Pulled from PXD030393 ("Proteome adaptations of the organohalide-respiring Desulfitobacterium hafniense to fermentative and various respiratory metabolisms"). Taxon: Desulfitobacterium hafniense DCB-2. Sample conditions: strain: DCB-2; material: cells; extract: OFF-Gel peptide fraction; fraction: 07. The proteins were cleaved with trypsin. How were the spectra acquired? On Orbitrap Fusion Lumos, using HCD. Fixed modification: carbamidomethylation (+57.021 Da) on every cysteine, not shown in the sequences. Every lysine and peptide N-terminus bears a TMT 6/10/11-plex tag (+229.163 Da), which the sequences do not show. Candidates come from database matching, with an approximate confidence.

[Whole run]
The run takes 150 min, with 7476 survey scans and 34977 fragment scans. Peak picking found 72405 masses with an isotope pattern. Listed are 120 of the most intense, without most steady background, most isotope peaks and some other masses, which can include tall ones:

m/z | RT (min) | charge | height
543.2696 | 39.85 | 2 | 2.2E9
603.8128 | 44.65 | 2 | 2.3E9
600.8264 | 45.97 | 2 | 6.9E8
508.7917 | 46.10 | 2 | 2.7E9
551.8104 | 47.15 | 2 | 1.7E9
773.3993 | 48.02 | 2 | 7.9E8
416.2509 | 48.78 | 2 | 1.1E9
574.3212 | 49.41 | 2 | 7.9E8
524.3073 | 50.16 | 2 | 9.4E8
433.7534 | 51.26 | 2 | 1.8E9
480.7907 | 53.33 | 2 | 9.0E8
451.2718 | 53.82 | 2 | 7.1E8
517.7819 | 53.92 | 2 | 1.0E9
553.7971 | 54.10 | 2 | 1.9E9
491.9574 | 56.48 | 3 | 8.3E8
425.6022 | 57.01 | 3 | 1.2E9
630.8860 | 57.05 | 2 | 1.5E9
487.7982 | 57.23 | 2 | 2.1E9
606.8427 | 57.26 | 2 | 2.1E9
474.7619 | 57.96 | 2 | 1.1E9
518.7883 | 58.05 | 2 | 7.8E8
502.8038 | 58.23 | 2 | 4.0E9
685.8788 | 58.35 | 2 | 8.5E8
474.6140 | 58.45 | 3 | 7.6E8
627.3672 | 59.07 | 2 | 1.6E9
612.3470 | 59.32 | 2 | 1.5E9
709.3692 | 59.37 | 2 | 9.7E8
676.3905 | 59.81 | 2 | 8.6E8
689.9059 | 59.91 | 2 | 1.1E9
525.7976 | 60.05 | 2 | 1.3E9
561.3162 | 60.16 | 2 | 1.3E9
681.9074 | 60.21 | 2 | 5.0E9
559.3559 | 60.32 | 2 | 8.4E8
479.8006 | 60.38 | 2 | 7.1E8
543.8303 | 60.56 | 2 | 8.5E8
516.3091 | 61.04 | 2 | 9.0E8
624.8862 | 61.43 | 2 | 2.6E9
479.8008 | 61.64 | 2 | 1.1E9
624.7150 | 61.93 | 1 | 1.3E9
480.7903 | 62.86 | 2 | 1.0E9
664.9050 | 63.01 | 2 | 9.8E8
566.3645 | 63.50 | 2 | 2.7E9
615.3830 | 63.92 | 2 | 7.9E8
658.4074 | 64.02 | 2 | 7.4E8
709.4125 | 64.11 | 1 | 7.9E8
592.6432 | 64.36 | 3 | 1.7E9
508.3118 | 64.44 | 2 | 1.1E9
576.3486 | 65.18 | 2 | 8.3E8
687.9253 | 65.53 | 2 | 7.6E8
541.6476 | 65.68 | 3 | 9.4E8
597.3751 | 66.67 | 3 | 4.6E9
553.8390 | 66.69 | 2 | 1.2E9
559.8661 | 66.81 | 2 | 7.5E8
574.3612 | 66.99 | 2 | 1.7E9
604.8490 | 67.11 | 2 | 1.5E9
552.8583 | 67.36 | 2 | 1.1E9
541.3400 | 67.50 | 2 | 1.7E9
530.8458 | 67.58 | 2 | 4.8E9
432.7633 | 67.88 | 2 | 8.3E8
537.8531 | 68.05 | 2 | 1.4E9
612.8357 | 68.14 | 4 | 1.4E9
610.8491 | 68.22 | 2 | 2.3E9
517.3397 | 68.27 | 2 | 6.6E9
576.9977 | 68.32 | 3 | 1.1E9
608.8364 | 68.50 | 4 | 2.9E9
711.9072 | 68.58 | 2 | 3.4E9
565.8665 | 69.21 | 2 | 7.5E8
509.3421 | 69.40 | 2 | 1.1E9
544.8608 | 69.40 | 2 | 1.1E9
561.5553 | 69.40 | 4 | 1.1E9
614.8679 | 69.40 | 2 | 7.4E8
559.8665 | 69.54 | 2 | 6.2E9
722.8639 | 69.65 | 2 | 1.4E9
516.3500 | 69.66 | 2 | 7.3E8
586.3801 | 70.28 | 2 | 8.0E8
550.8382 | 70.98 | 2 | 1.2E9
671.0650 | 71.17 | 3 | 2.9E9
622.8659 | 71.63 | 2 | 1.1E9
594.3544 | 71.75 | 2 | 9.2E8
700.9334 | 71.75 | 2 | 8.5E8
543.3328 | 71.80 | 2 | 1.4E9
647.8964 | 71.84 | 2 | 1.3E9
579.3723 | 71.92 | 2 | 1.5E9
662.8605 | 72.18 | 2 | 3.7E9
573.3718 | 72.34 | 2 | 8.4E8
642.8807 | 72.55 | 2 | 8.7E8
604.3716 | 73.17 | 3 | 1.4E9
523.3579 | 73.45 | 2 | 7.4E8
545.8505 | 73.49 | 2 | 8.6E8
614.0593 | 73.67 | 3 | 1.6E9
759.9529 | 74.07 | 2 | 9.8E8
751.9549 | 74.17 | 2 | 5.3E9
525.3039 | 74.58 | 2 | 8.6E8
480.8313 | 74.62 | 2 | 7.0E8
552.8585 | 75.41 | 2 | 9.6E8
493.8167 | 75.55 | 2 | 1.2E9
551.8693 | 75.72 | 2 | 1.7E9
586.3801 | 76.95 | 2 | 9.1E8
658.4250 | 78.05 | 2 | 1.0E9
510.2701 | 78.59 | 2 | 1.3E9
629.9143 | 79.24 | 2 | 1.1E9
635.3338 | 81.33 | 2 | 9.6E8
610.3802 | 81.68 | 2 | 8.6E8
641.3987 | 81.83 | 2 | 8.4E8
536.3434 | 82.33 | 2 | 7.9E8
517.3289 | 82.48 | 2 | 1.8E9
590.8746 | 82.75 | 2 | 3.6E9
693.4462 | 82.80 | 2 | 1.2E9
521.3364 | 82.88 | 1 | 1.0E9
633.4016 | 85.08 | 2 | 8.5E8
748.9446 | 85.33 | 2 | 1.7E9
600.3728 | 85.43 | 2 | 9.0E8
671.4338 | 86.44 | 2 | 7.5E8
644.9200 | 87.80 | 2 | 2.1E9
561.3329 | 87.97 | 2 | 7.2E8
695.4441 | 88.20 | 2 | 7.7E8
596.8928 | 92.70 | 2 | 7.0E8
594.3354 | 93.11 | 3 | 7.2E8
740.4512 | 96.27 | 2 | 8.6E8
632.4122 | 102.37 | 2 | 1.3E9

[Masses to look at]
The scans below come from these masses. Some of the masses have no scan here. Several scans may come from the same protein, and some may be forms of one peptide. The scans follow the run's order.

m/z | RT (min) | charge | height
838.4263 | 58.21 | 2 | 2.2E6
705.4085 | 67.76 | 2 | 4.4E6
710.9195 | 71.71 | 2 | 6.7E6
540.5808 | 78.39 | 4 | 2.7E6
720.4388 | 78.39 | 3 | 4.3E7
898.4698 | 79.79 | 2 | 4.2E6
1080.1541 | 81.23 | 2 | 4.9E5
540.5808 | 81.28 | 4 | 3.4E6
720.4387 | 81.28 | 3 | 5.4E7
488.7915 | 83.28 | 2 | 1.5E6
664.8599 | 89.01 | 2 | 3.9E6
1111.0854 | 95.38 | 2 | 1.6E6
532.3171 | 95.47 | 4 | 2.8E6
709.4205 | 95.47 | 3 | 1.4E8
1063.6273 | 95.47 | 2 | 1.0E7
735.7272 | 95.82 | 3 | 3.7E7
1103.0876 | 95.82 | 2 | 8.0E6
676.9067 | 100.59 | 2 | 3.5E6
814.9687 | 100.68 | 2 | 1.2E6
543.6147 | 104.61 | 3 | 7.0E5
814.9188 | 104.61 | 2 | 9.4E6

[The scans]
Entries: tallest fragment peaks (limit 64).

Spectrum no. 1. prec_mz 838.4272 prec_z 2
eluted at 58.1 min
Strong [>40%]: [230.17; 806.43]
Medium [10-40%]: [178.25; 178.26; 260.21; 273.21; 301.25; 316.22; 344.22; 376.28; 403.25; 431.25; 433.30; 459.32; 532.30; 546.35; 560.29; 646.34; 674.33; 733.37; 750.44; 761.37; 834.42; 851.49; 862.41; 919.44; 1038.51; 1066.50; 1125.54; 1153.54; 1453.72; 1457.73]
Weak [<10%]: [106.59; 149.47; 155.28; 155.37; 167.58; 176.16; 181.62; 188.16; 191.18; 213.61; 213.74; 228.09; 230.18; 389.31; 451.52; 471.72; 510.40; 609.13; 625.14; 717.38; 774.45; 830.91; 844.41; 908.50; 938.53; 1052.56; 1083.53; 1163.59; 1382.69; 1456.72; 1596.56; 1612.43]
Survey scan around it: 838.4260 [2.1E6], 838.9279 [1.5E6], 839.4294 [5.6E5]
Annotation:
376.28 y1
344.22 b1
431.25 b2
560.29 b3
674.33 b4
761.37 b5
862.41 b6
919.44 b7
1066.50 b8
1153.54 b9
459.32 y2-CH4SO
546.35 y3-CH4SO
750.44 y5-CH4SO
851.49 y6-CH4SO
938.53 y7-CH4SO
1052.56 y8-CH4SO
844.41 b6-H2O
316.22 a1
403.25 a2
532.30 a3
646.34 a4
733.37 a5
834.42 a6
1038.51 a8
1125.54 a9
806.43 precursor-CH4SO^2
230.17 tag ion
Candidate: NSENSTGFSM[+15.9949]K (99%)
From: Membrane protein NfeD2 N-terminal transmembrane domain-containing protein (Dhaf_3316, B8G2I4)

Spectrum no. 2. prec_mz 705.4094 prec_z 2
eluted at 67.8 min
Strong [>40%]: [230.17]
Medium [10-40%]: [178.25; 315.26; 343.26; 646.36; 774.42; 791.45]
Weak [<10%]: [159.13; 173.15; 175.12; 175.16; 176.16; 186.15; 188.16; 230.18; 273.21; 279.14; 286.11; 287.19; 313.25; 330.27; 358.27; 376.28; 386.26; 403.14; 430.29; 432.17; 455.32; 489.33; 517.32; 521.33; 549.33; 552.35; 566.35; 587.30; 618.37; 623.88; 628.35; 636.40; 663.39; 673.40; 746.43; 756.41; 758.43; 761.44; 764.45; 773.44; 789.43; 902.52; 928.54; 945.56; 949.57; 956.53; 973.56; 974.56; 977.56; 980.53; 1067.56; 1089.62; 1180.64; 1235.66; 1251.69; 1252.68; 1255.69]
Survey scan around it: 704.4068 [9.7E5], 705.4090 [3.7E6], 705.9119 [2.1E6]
Annotation:
279.14 y2
636.40 y3
764.45 y4
980.53 y6
1067.56 y7
343.26 b1
430.29 b2
517.32 b3
646.36 b4
774.42 b5
566.35 b6^2
628.35 b4-H2O
756.41 b5-H2O
315.26 a1
489.33 a3
618.37 a4
746.43 a5
432.17 int SSEQ
230.17 tag ion
Candidate: ISSEQKPY (99%)
From: tryptophan synthase (Dhaf_0861, B8FX38)

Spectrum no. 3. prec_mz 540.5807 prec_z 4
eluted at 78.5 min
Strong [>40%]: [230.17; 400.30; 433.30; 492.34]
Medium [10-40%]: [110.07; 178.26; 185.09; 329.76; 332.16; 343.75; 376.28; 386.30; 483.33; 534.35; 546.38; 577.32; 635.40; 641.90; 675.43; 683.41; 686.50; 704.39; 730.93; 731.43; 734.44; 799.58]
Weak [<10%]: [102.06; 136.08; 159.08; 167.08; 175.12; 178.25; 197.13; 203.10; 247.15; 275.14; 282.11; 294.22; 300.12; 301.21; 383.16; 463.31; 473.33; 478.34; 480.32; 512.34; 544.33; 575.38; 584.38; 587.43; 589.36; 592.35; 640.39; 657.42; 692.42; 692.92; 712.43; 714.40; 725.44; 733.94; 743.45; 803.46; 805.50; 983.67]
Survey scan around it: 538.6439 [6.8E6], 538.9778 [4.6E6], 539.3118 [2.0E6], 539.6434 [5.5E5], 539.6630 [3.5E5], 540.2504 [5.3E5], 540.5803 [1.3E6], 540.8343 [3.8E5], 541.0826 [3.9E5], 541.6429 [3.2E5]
Annotation:
376.28 y1
433.30 y2
546.38 y3
675.43 y4
587.43 b1
294.22 b1^2
686.50 b2
343.75 b2^2
799.58 b3
400.30 b3^2
983.67 b5
492.34 b5^2
584.38 b7^2
641.90 b8^2
692.42 b9^2
657.42 y4-H2O
483.33 b5-H2O^2
575.38 b7-H2O^2
683.41 b9-H2O^2
733.94 b10-H2O^2
167.08 int PS-H2O
185.09 int PS
203.10 int TT
282.11 int PSD-H2O
300.12 int PSD
102.06 Imm-E
230.17 tag ion
692.92 b9^2 M+1
734.44 b10-H2O^2 M+1
Candidate: KVIPSPSDTTEIGK (99%)
From: tryptophan synthase (Dhaf_0861, B8FX38)

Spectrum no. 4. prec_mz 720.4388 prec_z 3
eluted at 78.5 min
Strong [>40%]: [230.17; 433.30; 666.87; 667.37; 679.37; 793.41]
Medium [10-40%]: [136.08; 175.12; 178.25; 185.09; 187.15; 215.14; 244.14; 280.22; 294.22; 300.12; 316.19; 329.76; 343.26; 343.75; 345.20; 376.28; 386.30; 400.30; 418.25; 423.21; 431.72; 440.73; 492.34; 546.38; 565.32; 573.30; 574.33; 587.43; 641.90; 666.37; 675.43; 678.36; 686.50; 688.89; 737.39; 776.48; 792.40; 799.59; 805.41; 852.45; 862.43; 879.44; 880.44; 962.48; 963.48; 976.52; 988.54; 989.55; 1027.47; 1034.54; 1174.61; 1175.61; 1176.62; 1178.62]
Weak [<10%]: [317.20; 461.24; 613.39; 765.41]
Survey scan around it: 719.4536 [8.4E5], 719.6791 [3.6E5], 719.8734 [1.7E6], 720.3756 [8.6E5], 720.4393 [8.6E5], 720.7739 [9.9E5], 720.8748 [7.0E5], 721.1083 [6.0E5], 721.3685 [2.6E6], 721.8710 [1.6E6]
The same neutral mass as scan 3, in a different charge state and at about the same time. Shared peaks include that scan's b3, b3^2, b5^2, b8^2, y1, y2, y3 and y4.
Annotation:
376.28 y1
433.30 y2
546.38 y3
675.43 y4
776.48 y5
587.43 b1
294.22 b1^2
686.50 b2
343.75 b2^2
799.59 b3
400.30 b3^2
492.34 b5^2
641.90 b8^2
300.12 int PSD
230.17 tag ion
Candidate: KVIPSPSDTTEIGK (99%)
From: tryptophan synthase (Dhaf_0861, B8FX38)

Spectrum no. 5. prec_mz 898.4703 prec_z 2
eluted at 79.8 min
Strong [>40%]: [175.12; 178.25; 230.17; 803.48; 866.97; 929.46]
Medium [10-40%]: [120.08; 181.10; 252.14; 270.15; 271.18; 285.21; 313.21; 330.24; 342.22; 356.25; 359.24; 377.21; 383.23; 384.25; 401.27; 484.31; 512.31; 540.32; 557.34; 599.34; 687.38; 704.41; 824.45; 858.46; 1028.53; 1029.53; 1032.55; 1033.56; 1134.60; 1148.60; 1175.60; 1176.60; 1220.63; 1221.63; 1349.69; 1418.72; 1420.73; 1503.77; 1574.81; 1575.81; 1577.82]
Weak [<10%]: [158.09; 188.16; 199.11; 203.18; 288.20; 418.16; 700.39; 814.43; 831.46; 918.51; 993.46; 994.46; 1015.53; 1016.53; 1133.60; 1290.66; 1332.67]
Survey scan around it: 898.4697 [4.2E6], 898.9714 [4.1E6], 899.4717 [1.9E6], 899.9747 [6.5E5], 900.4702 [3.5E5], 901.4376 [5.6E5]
Annotation:
175.12 y1
288.20 y2
359.24 y3
557.34 y5
704.41 y6
803.48 y7
918.51 y8
1032.55 y9
1133.60 y10
1220.63 y11
377.21 b1
993.46 b7
158.09 y1-NH3
271.18 y2-NH3
342.22 y3-NH3
540.32 y5-NH3
687.38 y6-NH3
1015.53 y9-NH3
384.25 b2-CH4SO
512.31 b3-CH4SO
599.34 b4-CH4SO
700.39 b5-CH4SO
814.43 b6-CH4SO
929.46 b7-CH4SO
1028.53 b8-CH4SO
1175.60 b9-CH4SO
252.14 int PTA-H2O
270.15 int PTA
383.23 int PTAI
418.16 int STND
120.08 Imm-F
230.17 tag ion
994.46 b7 M+1
1016.53 y9-NH3 M+1
1029.53 b8-CH4SO M+1
Candidate: M[+15.9949]AQSTNDVFPTAIR (99%)
From: Aspartate ammonia-lyase (Dhaf_4355, B8FVF8)

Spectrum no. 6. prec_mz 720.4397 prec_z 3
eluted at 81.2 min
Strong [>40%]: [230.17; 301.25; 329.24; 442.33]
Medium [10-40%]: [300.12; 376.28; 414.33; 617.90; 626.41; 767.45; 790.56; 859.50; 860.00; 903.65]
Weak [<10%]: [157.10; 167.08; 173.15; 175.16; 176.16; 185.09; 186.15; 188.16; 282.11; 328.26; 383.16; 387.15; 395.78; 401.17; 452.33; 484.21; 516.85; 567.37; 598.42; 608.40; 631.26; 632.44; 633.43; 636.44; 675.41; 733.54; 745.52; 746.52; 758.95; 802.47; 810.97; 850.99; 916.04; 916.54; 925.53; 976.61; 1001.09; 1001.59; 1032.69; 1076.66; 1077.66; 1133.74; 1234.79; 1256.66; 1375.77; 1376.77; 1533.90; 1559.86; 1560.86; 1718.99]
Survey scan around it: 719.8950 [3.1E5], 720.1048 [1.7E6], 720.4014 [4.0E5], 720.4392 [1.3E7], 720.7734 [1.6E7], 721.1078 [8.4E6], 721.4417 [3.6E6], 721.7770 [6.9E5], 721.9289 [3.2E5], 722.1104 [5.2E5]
Annotation:
376.28 y1
733.54 y2
790.56 y3
395.78 y3^2
903.65 y4
452.33 y4^2
1032.69 y5
516.85 y5^2
1133.74 y6
567.37 y6^2
1234.79 y7
617.90 y7^2
675.41 y8^2
1533.90 y10
767.45 y10^2
810.97 y11^2
859.50 y12^2
916.04 y13^2
329.24 b1
442.33 b2
626.41 b4
925.53 b7
1256.66 b10
608.40 b4-H2O
301.25 a1
414.33 a2
598.42 a4
157.10 int PS-CO
167.08 int PS-H2O
185.09 int PS
282.11 int PSD-H2O
300.12 int PSD
387.15 int SPSD
401.17 int PSDT
484.21 int PSPSD
631.26 int PSDTTE
230.17 tag ion
860.00 y12^2 M+1
916.54 y13^2 M+1
Candidate: VIPSPSDTTEIGKK (99%)
From: tryptophan synthase (Dhaf_0861, B8FX38)

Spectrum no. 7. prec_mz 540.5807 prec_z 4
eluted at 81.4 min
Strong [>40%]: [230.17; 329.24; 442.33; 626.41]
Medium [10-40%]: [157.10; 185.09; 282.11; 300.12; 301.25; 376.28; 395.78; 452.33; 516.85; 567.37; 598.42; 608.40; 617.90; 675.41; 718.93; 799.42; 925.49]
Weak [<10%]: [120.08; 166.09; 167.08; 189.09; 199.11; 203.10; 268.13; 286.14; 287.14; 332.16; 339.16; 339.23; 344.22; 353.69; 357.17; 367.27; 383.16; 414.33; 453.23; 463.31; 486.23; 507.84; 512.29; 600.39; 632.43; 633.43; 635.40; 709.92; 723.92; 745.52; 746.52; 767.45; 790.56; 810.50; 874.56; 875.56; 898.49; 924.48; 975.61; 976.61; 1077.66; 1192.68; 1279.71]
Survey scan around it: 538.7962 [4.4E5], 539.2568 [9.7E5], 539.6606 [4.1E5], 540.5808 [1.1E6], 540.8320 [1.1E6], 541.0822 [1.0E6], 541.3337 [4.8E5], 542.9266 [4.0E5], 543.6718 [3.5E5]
Same neutral mass as scan 6, in a different charge state and at about the same time. Recurring here: that scan's y3, y3^2, y4^2, y5^2, y6^2, y7^2, y8^2 and y10^2.
Annotation:
376.28 y1
367.27 y2^2
790.56 y3
395.78 y3^2
452.33 y4^2
516.85 y5^2
567.37 y6^2
617.90 y7^2
675.41 y8^2
718.93 y9^2
767.45 y10^2
329.24 b1
442.33 b2
626.41 b4
810.50 b6
507.84 y5-H2O^2
709.92 y9-H2O^2
608.40 b4-H2O
301.25 a1
414.33 a2
598.42 a4
157.10 int PS-CO
167.08 int PS-H2O
185.09 int PS
203.10 int TT
282.11 int PSD-H2O
300.12 int PSD
230.17 tag ion
Candidate: VIPSPSDTTEIGKK (99%)
From: tryptophan synthase (Dhaf_0861, B8FX38)

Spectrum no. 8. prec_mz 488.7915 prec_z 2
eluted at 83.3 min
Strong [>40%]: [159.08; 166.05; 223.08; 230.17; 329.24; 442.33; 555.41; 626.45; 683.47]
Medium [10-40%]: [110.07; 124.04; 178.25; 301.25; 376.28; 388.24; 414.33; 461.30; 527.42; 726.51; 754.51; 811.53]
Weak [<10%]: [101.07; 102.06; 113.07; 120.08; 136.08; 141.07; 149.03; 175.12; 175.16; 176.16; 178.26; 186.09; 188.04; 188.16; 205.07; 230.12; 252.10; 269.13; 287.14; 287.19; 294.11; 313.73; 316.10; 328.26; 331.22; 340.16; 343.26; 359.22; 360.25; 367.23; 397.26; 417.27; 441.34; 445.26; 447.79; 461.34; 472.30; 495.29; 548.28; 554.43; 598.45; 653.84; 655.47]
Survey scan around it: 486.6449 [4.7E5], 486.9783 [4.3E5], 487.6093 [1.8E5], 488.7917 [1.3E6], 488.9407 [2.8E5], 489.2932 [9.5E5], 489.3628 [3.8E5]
Annotation:
166.05 y1
223.08 y2
294.11 y3
329.24 b1
442.33 b2
555.41 b3
626.45 b4
683.47 b5
754.51 b6
811.53 b7
102.06 y1-CH4SO
159.08 y2-CH4SO
205.07 y2-H2O
230.12 y3-CH4SO
287.14 y4-CH4SO
301.25 a1
414.33 a2
527.42 a3
598.45 a4
655.47 a5
726.51 a6
186.09 int GAG
230.17 tag ion
Candidate: VIIAGAGM[+15.9949] (99%)
From: N5-carboxyaminoimidazole ribonucleotide mutase (purE, B8FNZ9)

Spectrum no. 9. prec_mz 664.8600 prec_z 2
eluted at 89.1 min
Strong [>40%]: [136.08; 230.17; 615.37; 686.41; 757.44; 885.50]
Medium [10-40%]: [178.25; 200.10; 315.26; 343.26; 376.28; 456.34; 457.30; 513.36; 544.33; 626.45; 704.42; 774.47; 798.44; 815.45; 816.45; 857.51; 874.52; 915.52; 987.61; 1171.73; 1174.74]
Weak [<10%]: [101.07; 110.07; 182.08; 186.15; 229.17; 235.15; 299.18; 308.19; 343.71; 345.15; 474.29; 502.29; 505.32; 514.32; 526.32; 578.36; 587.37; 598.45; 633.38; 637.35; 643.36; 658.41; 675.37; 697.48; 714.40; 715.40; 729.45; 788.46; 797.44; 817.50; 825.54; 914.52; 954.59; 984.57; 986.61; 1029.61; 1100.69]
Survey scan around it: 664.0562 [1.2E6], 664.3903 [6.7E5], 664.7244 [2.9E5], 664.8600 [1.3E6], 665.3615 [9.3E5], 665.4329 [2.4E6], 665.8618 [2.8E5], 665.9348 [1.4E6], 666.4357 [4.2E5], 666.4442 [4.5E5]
Annotation:
182.08 y1
345.15 y2
343.26 b1
457.30 b2
544.33 b3
615.37 b4
686.41 b5
757.44 b6
885.50 b7
984.57 b8
526.32 b3-H2O
315.26 a1
587.37 a4
658.41 a5
729.45 a6
857.51 a7
200.10 int AQ
101.07 Imm-Q
136.08 Imm-Y
230.17 tag ion
Candidate: LNSAAAQVYY (99%)
From: tryptophan synthase (Dhaf_0861, B8FX38)

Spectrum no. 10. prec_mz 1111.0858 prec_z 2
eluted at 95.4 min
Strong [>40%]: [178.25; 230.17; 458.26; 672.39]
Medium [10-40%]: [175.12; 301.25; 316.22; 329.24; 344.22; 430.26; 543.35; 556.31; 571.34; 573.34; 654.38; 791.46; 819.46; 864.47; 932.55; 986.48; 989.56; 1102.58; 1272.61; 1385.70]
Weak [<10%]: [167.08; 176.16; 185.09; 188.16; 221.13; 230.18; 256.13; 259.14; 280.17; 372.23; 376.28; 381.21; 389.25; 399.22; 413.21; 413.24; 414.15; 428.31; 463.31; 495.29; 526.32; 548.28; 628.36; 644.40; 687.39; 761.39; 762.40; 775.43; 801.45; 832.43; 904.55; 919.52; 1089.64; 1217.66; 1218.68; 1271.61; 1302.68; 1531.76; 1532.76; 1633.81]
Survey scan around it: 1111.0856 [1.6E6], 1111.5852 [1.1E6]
Annotation:
175.12 y1
389.25 y3
573.34 y5
344.22 b1
458.26 b2
571.34 b3
672.39 b4
819.46 b5
932.55 b6
989.56 b7
259.14 y2-NH3
372.23 y3-NH3
556.31 y5-NH3
986.48 y9-H2O
1271.61 y12-H2O
1531.76 y14-H2O
1532.76 y14-NH3
1633.81 y15-NH3
654.38 b4-H2O
801.45 b5-H2O
316.22 a1
430.26 a2
543.35 a3
644.40 a4
791.46 a5
904.55 a6
185.09 int P[+15.9949]A
399.22 int IGVE
413.21 int VEP[+15.9949]A
230.17 tag ion
Candidate: NNITFIGVEP[+15.9949]ASCPSLTR (70%)
From: tryptophan synthase (Dhaf_0861, B8FX38), if the peptide is right

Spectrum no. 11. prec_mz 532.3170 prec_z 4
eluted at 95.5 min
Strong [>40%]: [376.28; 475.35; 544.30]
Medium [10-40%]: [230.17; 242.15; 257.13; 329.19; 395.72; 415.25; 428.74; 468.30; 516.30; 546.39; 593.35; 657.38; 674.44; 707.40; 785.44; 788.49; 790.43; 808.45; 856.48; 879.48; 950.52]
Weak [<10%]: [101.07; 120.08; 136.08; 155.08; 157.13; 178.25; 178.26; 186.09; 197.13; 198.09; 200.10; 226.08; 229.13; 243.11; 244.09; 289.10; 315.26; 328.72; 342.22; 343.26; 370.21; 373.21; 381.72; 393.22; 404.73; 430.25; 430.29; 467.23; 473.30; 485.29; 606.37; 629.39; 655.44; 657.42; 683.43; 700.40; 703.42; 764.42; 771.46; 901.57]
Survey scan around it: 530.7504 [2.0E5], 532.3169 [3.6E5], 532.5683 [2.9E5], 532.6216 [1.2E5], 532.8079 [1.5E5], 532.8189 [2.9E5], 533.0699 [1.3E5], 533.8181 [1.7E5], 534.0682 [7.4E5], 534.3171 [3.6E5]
Annotation:
376.28 y1
475.35 y2
546.39 y3
674.44 y4
788.49 y5
901.57 y6
415.25 b3
544.30 b4
657.38 b5
785.44 b6
856.48 b7
657.42 y4-NH3
771.46 y5-NH3
516.30 a4
629.39 a5
186.09 int GAG
200.10 int QA
242.15 int LQ
243.11 int NQ
257.13 int GAGA
370.21 int QAIG
101.07 Imm-Q
230.17 tag ion
Candidate: GGAELQAIGAGALNQAVK (99%)
From: Stage V sporulation protein S (Dhaf_3101, B8G063)

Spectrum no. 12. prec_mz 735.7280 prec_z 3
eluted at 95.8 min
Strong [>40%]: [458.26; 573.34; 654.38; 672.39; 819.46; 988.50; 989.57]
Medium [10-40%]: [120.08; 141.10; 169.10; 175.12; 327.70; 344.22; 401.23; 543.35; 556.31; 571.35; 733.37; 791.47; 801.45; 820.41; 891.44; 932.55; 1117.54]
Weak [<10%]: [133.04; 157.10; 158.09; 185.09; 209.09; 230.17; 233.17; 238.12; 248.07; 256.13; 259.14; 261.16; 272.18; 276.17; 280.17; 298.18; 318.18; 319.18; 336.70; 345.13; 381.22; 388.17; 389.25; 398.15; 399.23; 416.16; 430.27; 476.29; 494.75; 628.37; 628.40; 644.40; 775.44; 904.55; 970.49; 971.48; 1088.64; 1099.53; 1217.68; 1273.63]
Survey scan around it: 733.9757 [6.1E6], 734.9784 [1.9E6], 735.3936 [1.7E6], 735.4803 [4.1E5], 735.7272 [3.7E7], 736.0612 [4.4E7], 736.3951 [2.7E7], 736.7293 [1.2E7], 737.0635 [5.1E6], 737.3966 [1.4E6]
Annotation:
175.12 y1
276.17 y2
389.25 y3
476.29 y4
573.34 y5
733.37 y6
820.41 y7
891.44 y8
988.50 y9
494.75 y9^2
1117.54 y10
1273.63 y12
344.22 b1
458.26 b2
571.35 b3
672.39 b4
819.46 b5
932.55 b6
989.57 b7
1088.64 b8
1217.68 b9
158.09 y1-NH3
259.14 y2-NH3
556.31 y5-NH3
970.49 y9-H2O
971.48 y9-NH3
1099.53 y10-H2O
654.38 b4-H2O
801.45 b5-H2O
430.27 a2
543.35 a3
644.40 a4
791.47 a5
904.55 a6
141.10 int PA-CO
157.10 int GV
169.10 int PA
185.09 int PS
233.17 int FI-CO
238.12 int PAS-H2O
248.07 int SC
256.13 int PAS
261.16 int FI
280.17 int PSL-H2O
298.18 int PSL
318.18 int FIG
345.13 int SCP
399.23 int IGVE
416.16 int PASC
120.08 Imm-F
133.04 Imm-C(cam)
230.17 tag ion
Candidate: NNITFIGVEPASCPSLTR (99%)
From: tryptophan synthase (Dhaf_0861, B8FX38)

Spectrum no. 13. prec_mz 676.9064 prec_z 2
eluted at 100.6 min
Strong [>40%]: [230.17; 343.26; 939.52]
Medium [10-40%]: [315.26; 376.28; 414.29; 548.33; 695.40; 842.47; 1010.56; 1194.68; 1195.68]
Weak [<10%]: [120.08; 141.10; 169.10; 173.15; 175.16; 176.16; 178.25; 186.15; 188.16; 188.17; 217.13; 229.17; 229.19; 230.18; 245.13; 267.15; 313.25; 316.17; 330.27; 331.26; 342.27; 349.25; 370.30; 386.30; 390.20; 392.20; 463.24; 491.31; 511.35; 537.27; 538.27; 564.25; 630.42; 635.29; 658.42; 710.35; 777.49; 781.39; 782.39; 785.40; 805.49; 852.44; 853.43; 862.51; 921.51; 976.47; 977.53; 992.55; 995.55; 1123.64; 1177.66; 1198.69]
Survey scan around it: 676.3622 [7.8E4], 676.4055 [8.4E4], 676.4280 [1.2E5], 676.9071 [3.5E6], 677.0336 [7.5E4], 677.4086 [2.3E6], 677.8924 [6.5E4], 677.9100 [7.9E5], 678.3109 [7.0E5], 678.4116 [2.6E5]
Annotation:
376.28 y1
491.31 y2
548.33 y3
695.40 y4
842.47 y5
939.52 y6
1010.56 y7
343.26 b1
414.29 b2
511.35 b3
658.42 b4
805.49 b5
862.51 b6
977.53 b7
921.51 y6-H2O
992.55 y7-H2O
315.26 a1
386.30 a2
630.42 a4
777.49 a5
141.10 int AP-CO
169.10 int AP
217.13 int PF-CO
245.13 int PF
316.17 int APF
392.20 int PFF
463.24 int APFF
564.25 int PFFGD
120.08 Imm-F
230.17 tag ion
Candidate: IAPFFGDK (99%)
From: tryptophan synthase (Dhaf_0861, B8FX38)

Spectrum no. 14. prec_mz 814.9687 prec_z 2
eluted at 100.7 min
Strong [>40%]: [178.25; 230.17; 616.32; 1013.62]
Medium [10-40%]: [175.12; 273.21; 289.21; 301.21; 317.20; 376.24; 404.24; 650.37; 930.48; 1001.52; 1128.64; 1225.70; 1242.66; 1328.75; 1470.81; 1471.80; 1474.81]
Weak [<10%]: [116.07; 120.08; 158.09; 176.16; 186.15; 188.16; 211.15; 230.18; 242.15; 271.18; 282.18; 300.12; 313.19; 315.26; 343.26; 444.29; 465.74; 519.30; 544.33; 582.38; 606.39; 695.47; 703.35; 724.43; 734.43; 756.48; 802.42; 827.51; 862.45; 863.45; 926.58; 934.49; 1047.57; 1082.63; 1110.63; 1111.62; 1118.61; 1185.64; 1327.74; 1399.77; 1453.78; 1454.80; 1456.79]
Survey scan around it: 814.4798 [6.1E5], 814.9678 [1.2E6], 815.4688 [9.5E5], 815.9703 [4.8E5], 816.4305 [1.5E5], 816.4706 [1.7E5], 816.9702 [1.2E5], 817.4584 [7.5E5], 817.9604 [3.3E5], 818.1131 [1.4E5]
Annotation:
175.12 y1
444.29 y4
756.48 y8
827.51 y9
926.58 y10
1013.62 y11
1128.64 y12
1225.70 y13
317.20 b1
404.24 b2
616.32 b4
703.35 b5
802.42 b6
930.48 b8
1001.52 b9
1185.64 b11
1242.66 b12
158.09 y1-NH3
271.18 y2-NH3
1110.63 y12-H2O
1111.62 y12-NH3
289.21 a1
376.24 a2
242.15 int GAL
300.12 int SPN[+0.9840]
313.19 int AGAL
230.17 tag ion
Candidate: SSPN[+0.9840]SVAGALAGVLR (99%)
From: Stage V sporulation protein S (Dhaf_3101, B8G063)

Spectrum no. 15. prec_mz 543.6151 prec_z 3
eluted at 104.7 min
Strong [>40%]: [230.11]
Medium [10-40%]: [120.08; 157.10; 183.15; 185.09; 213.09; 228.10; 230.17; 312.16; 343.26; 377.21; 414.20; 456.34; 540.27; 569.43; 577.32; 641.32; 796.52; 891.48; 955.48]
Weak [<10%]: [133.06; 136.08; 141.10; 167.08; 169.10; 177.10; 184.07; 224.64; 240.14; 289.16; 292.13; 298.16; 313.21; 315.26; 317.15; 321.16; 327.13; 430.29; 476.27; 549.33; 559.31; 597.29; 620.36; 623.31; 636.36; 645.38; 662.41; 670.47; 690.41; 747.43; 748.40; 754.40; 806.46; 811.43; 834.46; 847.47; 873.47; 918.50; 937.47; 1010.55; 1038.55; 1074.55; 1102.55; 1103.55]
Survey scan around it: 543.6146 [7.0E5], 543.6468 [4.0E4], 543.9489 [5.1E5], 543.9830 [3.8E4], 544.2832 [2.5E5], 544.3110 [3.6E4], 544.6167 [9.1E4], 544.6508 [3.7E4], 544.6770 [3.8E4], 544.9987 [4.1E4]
Annotation:
133.06 y1
230.11 y2
317.15 y3
414.20 y4
377.21 b1
540.27 b2
641.32 b3
754.40 b4
811.43 b5
955.48 b7
1102.55 b8
213.09 y2-NH3
476.27 b2-CH4SO
577.32 b3-CH4SO
623.31 b3-H2O
690.41 b4-CH4SO
747.43 b5-CH4SO
834.46 b6-CH4SO
891.48 b7-CH4SO
937.47 b7-H2O
1038.55 b8-CH4SO
1074.55 a8
157.10 int PS-CO
167.08 int PS-H2O
185.09 int PS
292.13 int SGF
120.08 Imm-F
136.08 Imm-Y
230.17 tag ion
1103.55 b8 M+1
Candidate: M[+15.9949]YTLGSGFIPSPN (99%)
From: tryptophan synthase (Dhaf_0861, B8FX38)

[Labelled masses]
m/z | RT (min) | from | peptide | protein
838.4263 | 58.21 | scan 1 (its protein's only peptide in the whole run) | NSENSTGFSM[+15.9949]K | Membrane protein NfeD2 N-terminal transmembrane domain-containing protein (B8G2I4) (rests on one peptide)
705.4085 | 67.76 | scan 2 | ISSEQKPY | tryptophan synthase (B8FX38)
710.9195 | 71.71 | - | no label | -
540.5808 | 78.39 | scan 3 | KVIPSPSDTTEIGK | tryptophan synthase (B8FX38)
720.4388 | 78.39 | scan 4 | KVIPSPSDTTEIGK | tryptophan synthase (B8FX38)
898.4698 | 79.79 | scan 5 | M[+15.9949]AQSTNDVFPTAIR | Aspartate ammonia-lyase (B8FVF8)
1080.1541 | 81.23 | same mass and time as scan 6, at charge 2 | VIPSPSDTTEIGKK | tryptophan synthase (B8FX38)
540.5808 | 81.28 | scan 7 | VIPSPSDTTEIGKK | tryptophan synthase (B8FX38)
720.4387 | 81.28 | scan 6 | VIPSPSDTTEIGKK | tryptophan synthase (B8FX38)
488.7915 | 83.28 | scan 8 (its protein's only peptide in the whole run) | VIIAGAGM[+15.9949] | purE (rests on one peptide)
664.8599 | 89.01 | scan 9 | LNSAAAQVYY | tryptophan synthase (B8FX38)
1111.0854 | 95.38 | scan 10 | NNITFIGVEP[+15.9949]ASCPSLTR (uncertain) | tryptophan synthase (B8FX38), if the peptide is right
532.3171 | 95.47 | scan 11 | GGAELQAIGAGALNQAVK | Stage V sporulation protein S (B8G063)
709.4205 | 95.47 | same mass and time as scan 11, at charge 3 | GGAELQAIGAGALNQAVK | Stage V sporulation protein S (B8G063)
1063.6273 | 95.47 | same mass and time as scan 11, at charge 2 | GGAELQAIGAGALNQAVK | Stage V sporulation protein S (B8G063)
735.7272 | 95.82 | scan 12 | NNITFIGVEPASCPSLTR | tryptophan synthase (B8FX38)
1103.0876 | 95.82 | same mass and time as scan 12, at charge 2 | NNITFIGVEPASCPSLTR | tryptophan synthase (B8FX38)
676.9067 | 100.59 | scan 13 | IAPFFGDK | tryptophan synthase (B8FX38)
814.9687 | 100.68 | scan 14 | SSPN[+0.9840]SVAGALAGVLR | Stage V sporulation protein S (B8G063)
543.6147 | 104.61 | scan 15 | M[+15.9949]YTLGSGFIPSPN | tryptophan synthase (B8FX38)
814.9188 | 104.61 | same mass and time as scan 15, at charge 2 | M[+15.9949]YTLGSGFIPSPN | tryptophan synthase (B8FX38)

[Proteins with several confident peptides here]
- Scans 2, 3, 4, 6, 7, 9, 12, 13 and 15: 7 peptides of tryptophan synthase (Dhaf_0861, B8FX38). These scans cover residues 116-125, 165-172, 183-197, 276-283, 288-305 and 324-336 of its 455 residues. Scan 10 may belong here too.
- Scans 11 and 14: 2 peptides of Stage V sporulation protein S (Dhaf_3101, B8G063). These scans cover residues 10-24 and 27-44 of its 86 residues.